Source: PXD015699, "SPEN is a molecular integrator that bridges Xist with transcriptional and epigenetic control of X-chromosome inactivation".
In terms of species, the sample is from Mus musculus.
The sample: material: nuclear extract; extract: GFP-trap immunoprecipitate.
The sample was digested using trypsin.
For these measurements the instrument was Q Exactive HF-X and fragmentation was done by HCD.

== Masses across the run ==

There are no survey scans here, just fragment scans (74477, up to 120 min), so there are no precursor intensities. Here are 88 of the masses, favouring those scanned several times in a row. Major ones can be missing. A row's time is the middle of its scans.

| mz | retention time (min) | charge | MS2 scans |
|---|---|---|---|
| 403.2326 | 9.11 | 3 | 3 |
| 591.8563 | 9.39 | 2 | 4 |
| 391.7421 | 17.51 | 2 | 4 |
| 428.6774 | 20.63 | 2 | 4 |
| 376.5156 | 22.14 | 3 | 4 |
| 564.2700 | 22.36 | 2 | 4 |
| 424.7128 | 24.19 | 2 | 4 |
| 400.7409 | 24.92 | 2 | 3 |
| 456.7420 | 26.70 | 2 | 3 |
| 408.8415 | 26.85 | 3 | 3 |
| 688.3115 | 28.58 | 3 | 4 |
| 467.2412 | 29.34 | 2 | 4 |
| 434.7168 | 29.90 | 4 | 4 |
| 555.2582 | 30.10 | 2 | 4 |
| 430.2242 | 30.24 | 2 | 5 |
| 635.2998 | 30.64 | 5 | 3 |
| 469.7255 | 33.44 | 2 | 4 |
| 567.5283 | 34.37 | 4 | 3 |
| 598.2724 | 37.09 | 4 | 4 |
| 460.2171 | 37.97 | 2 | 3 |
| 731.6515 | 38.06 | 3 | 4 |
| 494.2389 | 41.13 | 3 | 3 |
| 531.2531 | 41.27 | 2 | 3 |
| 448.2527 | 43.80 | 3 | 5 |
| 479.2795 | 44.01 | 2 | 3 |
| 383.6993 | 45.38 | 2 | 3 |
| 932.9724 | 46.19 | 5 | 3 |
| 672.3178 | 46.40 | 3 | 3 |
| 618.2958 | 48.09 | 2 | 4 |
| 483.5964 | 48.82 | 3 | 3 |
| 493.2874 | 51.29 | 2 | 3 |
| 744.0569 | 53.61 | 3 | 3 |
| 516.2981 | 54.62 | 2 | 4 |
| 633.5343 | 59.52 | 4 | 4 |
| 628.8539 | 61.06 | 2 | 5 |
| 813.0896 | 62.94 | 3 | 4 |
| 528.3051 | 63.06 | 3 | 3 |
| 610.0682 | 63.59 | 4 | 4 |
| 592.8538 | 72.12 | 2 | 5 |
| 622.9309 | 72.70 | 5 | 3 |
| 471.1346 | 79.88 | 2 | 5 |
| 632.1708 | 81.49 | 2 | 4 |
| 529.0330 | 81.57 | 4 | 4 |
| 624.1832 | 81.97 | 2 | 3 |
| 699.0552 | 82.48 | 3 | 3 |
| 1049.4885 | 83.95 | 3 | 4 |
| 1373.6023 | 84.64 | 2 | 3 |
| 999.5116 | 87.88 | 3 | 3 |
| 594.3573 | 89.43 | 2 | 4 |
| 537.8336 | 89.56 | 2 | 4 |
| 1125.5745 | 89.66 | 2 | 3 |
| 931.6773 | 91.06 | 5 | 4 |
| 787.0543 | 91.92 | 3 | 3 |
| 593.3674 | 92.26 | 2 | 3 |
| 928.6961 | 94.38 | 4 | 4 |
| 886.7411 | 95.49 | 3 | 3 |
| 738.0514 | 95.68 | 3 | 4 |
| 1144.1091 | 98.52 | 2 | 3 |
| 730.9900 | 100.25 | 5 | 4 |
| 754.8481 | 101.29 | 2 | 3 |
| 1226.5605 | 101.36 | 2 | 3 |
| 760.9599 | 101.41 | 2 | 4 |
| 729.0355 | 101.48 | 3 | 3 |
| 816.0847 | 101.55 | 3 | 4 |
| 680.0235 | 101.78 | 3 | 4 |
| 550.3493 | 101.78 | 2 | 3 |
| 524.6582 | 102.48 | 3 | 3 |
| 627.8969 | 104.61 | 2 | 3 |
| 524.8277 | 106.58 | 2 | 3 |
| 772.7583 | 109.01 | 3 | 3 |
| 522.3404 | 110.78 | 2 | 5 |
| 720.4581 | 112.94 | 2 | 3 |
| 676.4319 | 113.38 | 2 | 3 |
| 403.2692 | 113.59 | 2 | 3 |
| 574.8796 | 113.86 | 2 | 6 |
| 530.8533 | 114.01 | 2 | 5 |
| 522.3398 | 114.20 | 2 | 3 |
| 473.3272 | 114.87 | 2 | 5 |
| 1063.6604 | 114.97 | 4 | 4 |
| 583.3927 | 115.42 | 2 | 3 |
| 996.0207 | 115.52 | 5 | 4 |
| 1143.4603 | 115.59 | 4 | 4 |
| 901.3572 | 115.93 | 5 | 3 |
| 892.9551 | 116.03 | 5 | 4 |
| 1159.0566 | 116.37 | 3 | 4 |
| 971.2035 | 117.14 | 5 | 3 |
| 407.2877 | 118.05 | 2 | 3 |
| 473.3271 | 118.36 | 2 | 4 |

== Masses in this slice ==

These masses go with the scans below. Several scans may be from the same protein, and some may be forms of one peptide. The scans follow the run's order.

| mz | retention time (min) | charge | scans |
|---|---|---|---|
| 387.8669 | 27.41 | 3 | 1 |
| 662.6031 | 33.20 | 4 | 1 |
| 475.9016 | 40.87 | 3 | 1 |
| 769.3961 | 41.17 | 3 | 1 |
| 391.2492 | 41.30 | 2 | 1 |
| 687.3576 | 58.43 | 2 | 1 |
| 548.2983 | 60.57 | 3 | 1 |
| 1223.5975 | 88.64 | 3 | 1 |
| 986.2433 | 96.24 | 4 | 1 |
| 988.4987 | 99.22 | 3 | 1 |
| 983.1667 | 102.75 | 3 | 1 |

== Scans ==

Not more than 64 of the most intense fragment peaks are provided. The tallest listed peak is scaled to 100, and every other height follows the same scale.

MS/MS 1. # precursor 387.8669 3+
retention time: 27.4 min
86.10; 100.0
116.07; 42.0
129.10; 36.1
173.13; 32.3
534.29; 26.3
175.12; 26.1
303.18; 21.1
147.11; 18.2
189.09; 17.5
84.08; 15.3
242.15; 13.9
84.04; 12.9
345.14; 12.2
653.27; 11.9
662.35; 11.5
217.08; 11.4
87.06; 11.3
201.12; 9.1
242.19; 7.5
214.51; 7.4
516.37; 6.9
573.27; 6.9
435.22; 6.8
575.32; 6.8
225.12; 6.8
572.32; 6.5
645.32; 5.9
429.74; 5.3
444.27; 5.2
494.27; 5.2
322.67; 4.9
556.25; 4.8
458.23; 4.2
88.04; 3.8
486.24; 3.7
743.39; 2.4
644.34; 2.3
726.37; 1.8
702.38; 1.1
Peak labels: 84.04 immonium E-H2O, 86.10 immonium L/I, 88.04 immonium D, 175.12 y1, 429.74 y7^2, 486.24 y4-NH3, 494.27 y8^2
Plausible peptides: {"SSEELLGDRR": "90%"}

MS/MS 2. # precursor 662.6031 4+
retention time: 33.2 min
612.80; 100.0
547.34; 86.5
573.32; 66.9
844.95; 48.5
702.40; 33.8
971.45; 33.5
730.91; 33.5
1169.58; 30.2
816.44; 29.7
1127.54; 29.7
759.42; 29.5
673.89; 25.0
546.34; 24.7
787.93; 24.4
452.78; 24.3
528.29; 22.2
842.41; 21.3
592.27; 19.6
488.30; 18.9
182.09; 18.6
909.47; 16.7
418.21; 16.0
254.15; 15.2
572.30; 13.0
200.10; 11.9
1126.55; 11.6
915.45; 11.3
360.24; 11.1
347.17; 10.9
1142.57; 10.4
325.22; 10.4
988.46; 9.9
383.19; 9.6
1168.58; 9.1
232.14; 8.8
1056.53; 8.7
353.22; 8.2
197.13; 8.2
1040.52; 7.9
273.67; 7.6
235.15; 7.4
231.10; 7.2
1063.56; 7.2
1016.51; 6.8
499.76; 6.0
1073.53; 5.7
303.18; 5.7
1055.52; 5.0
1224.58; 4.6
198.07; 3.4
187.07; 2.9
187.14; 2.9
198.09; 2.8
Peak labels: 232.14 y2, 235.15 b5-H2O^2, 452.78 y8^2, 488.30 y9^2, 499.76 b10-H2O^2, 673.89 y14^2, 702.40 y15^2, 730.91 y16^2, 759.42 y17^2, 787.93 y18^2, 816.44 y19^2, 844.95 y20^2, 909.47 y21^2, 1169.58 b13-H2O
Plausible peptides: {"KVASTLTEEGGGGGGGGGTVAPPKPPRGR": "90%"}

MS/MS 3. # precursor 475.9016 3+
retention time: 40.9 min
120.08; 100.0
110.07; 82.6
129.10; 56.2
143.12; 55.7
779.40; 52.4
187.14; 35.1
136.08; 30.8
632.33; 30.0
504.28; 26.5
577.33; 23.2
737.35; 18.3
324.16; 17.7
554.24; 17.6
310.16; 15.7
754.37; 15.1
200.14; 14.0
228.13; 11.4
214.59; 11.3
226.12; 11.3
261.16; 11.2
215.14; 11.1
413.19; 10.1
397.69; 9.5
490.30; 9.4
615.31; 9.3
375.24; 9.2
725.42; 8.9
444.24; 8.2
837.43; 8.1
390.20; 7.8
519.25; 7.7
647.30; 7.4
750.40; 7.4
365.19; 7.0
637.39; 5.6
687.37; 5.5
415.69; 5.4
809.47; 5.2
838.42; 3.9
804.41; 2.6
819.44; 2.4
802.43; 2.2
Peak labels: 110.07 immonium H, 120.08 immonium F, 129.10 y1-H2O, 261.16 y2, 324.16 b5^2, 390.20 y3, 397.69 b6^2, 413.19 b3, 519.25 y4, 615.31 y5-NH3, 632.33 y5, 647.30 b5, 779.40 y6
Plausible peptides: {"HQFPHFLEENK": "99%"}

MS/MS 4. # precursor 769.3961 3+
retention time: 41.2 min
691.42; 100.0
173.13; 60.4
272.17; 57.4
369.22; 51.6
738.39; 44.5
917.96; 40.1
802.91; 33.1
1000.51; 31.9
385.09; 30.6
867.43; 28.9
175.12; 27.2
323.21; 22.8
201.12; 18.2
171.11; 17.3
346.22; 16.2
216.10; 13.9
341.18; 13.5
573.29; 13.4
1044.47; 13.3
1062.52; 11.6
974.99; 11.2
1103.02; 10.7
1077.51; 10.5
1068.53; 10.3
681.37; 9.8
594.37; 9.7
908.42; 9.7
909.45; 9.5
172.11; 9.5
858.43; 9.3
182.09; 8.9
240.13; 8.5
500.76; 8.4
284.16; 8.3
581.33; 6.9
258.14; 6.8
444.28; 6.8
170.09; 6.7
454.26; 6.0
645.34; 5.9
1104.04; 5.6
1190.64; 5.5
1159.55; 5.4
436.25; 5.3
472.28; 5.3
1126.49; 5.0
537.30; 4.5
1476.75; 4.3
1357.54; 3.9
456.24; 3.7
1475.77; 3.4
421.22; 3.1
Peak labels: 171.11 b2, 173.13 internal TV-CO, 175.12 y1, 201.12 internal TV, 216.10 internal GGT, 240.13 b3-H2O, 258.14 b3, 272.17 y2, 323.21 internal PPK, 341.18 b4-H2O, 346.22 y6^2, 369.22 y3, 444.28 a5, 454.26 b5-H2O, 472.28 b5, 594.37 y5, 681.37 y16^2, 691.42 y6, 738.39 y18^2, 802.91 y19^2, 858.43 y20-H2O^2, 867.43 y20^2, 909.45 y21-NH3^2, 917.96 y21^2, 1068.53 y24^2, 1475.77 y18
Plausible peptides: {"VASTLTEEGGGGGGGGGTVAPPKPPR": "99%"}

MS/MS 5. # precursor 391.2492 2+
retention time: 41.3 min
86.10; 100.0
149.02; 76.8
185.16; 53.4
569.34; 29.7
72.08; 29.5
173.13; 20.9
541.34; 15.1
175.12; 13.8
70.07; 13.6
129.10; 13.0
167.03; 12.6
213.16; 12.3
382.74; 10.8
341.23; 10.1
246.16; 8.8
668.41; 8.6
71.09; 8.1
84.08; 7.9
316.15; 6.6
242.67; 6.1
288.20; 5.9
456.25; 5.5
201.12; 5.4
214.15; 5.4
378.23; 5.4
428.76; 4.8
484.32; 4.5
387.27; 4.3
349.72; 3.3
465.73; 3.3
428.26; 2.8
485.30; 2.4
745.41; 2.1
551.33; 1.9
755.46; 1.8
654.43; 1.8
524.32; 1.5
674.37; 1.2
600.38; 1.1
Peak labels: 72.08 immonium V, 86.10 immonium L/I, 185.16 a2, 213.16 b2, 316.15 internal IDS, 341.23 y3, 382.74 parent-NH3^2, 456.25 y4, 551.33 y5-H2O, 569.34 y5
Plausible peptides: {"VIIDSVK(+8)": "40%", "LVSPPLR": "10%"}
The fragments do not clearly separate these candidates.

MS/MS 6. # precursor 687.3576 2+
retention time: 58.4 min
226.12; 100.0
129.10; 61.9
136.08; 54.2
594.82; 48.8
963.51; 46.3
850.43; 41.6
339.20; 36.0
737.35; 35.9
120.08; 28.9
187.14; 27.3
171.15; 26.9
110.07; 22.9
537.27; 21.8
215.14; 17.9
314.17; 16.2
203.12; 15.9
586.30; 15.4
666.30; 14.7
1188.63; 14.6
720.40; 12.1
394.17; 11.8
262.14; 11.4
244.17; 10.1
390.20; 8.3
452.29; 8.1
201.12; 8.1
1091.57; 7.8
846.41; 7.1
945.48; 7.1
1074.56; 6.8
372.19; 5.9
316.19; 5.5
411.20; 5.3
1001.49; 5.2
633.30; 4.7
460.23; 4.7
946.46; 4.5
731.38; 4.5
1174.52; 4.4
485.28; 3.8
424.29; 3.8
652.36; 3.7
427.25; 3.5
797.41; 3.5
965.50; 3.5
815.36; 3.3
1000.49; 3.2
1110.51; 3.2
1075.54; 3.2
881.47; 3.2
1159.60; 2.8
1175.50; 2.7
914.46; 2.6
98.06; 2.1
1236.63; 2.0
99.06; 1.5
Peak labels: 120.08 immonium F, 129.10 y1-H2O, 262.14 y2, 314.17 internal LAE, 339.20 internal PQL, 372.19 y3-H2O, 390.20 y3, 394.17 b4-NH3, 411.20 b4, 427.25 internal LLAE, 452.29 internal PQLL, 537.27 y4, 586.30 y10-NH3^2, 594.82 y10^2, 666.30 y5, 737.35 y6, 850.43 y7, 963.51 y8, 1091.57 y9, 1188.63 y10
Plausible peptides: {"ANPQLLAEFQDK": "99%"}

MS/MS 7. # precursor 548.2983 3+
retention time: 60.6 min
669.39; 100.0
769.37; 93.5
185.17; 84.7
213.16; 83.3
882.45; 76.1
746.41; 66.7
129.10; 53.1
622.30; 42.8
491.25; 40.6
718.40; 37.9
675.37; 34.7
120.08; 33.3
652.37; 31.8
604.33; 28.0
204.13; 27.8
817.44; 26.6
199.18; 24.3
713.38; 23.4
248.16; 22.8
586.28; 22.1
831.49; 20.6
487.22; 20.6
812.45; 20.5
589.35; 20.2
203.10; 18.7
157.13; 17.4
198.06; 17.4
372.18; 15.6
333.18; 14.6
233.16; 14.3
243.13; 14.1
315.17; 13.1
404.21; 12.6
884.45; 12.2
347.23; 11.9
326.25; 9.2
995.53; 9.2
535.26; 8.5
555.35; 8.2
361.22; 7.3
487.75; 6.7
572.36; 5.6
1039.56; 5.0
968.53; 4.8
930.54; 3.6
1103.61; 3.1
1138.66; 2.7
Peak labels: 129.10 y1-H2O, 204.13 y2, 315.17 y3-H2O, 333.18 y3, 404.21 y4, 487.75 y10^2, 491.25 y5, 555.35 b5, 604.33 y6, 652.37 b6-NH3, 669.39 b6, 675.37 y7, 746.41 y8, 968.53 b9, 1039.56 b10
Plausible peptides: {"KLAIENPMAALSAEGK": "99%"}
Probable second peptide in the scan: VLIFSQMTR (2+), giving 213.16 b2, 326.25 b3, 622.30 y5, 769.37 y6, 882.45 y7, 995.53 y8

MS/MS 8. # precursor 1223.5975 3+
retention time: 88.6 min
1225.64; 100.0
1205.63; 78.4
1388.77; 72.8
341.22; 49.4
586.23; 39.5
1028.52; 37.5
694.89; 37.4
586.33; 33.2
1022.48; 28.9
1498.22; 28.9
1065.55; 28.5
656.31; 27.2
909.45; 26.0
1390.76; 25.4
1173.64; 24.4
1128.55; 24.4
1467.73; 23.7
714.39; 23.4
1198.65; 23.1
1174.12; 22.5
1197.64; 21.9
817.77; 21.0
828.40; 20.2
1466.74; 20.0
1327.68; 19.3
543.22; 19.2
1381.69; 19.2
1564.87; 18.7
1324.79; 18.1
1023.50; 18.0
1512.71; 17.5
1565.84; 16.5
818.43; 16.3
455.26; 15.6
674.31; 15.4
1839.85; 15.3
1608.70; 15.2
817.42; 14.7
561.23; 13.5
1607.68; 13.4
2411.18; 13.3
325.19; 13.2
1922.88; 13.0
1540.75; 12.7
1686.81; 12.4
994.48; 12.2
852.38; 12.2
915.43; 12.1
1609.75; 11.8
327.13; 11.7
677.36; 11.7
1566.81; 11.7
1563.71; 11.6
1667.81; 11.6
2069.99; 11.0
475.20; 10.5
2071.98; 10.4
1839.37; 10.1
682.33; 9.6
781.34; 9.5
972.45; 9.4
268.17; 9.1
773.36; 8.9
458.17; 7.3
Peak labels: 268.17 internal GLP, 325.19 internal LPN, 327.13 internal PND, 341.22 y3, 455.26 y4, 458.17 internal PNDM, 543.22 b6-H2O, 561.23 b6, 586.23 internal PNDMQ, 656.31 b7-H2O, 674.31 b7, 694.89 y13^2, 909.45 y8, 1065.55 y10, 1205.63 y24^2, 1388.77 y13, 1498.22 y29^2
Plausible peptides: {"DLMGGSLPNDMQPGPSPESEAGLPLLGVGM(ox)IHNPPK": "60%"}

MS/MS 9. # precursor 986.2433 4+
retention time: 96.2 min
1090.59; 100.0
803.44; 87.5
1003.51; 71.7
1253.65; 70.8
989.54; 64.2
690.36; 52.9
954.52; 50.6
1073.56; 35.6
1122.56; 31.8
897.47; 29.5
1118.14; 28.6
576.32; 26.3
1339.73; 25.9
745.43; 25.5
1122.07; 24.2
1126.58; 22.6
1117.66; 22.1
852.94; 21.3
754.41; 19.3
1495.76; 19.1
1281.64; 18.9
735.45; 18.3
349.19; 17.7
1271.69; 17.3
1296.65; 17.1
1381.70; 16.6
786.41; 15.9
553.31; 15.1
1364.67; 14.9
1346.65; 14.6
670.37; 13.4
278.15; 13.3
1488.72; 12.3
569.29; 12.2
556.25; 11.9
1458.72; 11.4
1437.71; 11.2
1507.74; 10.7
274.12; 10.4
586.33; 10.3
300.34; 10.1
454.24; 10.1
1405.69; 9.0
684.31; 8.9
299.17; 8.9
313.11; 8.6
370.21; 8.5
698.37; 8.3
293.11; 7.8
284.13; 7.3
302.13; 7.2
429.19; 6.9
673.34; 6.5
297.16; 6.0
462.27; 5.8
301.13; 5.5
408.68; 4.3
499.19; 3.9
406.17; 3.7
Peak labels: 274.12 internal SW, 278.15 y2, 299.17 internal GGLA, 301.13 internal WN, 302.13 internal SVD, 349.19 y3, 429.19 internal WNQ, 454.24 b4, 462.27 y4, 553.31 b5, 556.25 internal PASWN, 569.29 internal PAVSVD, 576.32 y6, 670.37 b12-H3PO4^2, 673.34 y7-NH3, 684.31 internal PASWNQ, 690.36 y7, 754.41 b14-H3PO4^2, 786.41 y8-NH3, 803.44 y8, 852.94 b15^2, 954.52 b18-H3PO4^2, 989.54 y10, 1003.51 b18^2, 1073.56 y11-NH3, 1090.59 y11, 1122.07 b21-H2O^2, 1122.56 b21-NH3^2, 1253.65 y12, 1339.73 b12-H3PO4, 1364.67 y13-NH3, 1381.70 y13, 1437.71 b12, 1495.76 y14
Plausible peptides: {"RAPEVFSKELLS(ph)PAVSVDPASWNQYTSVLNGGLAMK": "50%", "RAPEVFS(ph)KELLSPAVSVDPASWNQYTSVLNGGLAMK": "35%"}
Localization is not certain.

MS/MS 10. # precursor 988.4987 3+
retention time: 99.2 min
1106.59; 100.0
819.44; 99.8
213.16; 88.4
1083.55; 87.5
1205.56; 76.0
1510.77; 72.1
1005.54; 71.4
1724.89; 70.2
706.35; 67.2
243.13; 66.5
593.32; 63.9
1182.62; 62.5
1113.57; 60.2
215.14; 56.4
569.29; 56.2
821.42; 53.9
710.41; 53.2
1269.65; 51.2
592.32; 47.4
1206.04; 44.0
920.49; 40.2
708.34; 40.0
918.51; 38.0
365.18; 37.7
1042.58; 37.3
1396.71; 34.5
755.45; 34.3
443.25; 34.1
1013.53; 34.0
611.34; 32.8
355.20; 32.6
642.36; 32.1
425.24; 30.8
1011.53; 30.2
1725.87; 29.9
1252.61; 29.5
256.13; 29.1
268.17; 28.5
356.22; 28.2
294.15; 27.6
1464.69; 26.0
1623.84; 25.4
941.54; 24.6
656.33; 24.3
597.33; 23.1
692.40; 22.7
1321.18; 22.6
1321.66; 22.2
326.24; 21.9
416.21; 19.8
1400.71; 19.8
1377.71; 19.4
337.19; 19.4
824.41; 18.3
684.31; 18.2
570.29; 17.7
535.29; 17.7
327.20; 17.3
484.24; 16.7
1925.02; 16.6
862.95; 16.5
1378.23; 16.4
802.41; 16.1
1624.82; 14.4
Peak labels: 215.14 a2, 243.13 b2, 256.13 internal SPA, 268.17 internal PAV, 294.15 y2, 327.20 internal VLN, 355.20 internal SPAV, 356.22 b3, 365.18 y3, 425.24 b4-H2O, 443.25 b4, 535.29 y5, 569.29 internal PAVSVD, 592.32 y6, 611.34 b6, 642.36 y7-CH4SO, 692.40 b7-H2O, 706.35 y7, 710.41 b7, 802.41 y8-NH3, 819.44 y8, 918.51 y9, 941.54 y10-CH4SO, 1005.54 y10, 1011.53 b10, 1106.59 y11, 1269.65 y12
Plausible peptides: {"ELLSPAVSVDPASWNQYTSVLNGGLAM(ox)K": "99%"}

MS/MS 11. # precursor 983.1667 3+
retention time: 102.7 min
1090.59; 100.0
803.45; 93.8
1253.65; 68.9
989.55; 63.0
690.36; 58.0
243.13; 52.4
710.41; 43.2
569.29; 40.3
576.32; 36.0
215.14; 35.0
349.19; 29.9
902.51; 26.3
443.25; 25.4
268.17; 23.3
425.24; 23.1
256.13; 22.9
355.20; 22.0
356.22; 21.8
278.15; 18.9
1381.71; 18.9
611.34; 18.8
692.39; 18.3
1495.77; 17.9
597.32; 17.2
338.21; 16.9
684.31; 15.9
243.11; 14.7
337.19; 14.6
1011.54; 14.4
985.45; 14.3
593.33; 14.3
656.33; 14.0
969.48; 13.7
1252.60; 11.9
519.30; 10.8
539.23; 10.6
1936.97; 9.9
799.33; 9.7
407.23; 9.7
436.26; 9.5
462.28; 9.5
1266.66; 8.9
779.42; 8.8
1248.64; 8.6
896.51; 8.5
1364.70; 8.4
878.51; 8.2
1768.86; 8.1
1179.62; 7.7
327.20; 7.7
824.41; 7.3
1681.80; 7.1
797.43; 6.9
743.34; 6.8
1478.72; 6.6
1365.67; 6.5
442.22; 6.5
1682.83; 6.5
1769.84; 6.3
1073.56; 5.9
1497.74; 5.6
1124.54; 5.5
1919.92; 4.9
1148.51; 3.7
Compared with scan 10, this peptide measures about 16.00 Da lighter. Shared peaks include scan 10's b2, b3, b4, b6, b7 and b10. Shifted by that mass: scan 10's y2 to 278.15, y3 to 349.19, y5 to 519.30, y6 to 576.32, y7 to 690.36.
Peak labels: 215.14 a2, 243.11 internal NQ, 243.13 b2, 256.13 internal SPA, 268.17 internal PAV, 278.15 y2, 327.20 internal VLN, 338.21 b3-H2O, 349.19 y3, 355.20 internal SPAV, 356.22 b3, 425.24 b4-H2O, 443.25 b4, 462.28 y4, 519.30 y5, 569.29 internal PAVSVD, 576.32 y6, 593.33 b6-H2O, 611.34 b6, 684.31 internal PASWNQ, 690.36 y7, 692.39 b7-H2O, 710.41 b7, 797.43 b8, 803.45 y8, 896.51 b9, 902.51 y9, 989.55 y10, 1011.54 b10, 1073.56 y11-NH3, 1090.59 y11, 1179.62 b12, 1248.64 b13-H2O, 1253.65 y12, 1266.66 b13, 1364.70 y13-NH3, 1381.71 y13, 1478.72 y14-NH3, 1495.77 y14, 1768.86 y16, 1919.92 y18-NH3, 1936.97 y18
Plausible peptides: {"ELLSPAVSVDPASWNQYTSVLNGGLAMK": "99%"}

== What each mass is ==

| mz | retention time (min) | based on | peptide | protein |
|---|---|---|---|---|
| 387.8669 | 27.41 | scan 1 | SSEELLGDRR | Tatdn2 |
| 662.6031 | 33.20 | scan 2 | KVASTLTEEGGGGGGGGGTVAPPKPPRGR | Zfp384 |
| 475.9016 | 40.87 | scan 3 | HQFPHFLEENK | Sall4 |
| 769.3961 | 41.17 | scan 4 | VASTLTEEGGGGGGGGGTVAPPKPPR | Zfp384 |
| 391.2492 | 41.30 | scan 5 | VIIDSVK(+8) (only a guess) | Tatdn2, if the peptide is right |
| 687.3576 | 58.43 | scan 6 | ANPQLLAEFQDK | Sall4 |
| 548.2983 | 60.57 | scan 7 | KLAIENPMAALSAEGK | Sall4 |
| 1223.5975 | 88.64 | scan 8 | DLMGGSLPNDMQPGPSPESEAGLPLLGVGM(ox)IHNPPK (uncertain) | Sall4, if the peptide is right |
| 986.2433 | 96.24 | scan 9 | RAPEVFSKELLS(ph)PAVSVDPASWNQYTSVLNGGLAMK (site uncertain) | Sall4 |
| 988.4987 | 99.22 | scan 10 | ELLSPAVSVDPASWNQYTSVLNGGLAM(ox)K | Sall4 |
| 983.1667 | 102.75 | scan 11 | ELLSPAVSVDPASWNQYTSVLNGGLAMK | Sall4 |

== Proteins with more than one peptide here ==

- Scans 2 and 4: 2 peptides of Zinc finger protein 384 (Zfp384, Q3U1E7). These scans cover residues 276-304 of its 667 residues.
- Scans 3, 6, 7, 9, 10 and 11: 5 peptides of Sal-like protein 4 (Sall4, Q8BX22). These scans cover residues 442-453, 942-993 and 1053-1063 of its 1067 residues. Scan 8 may belong here too.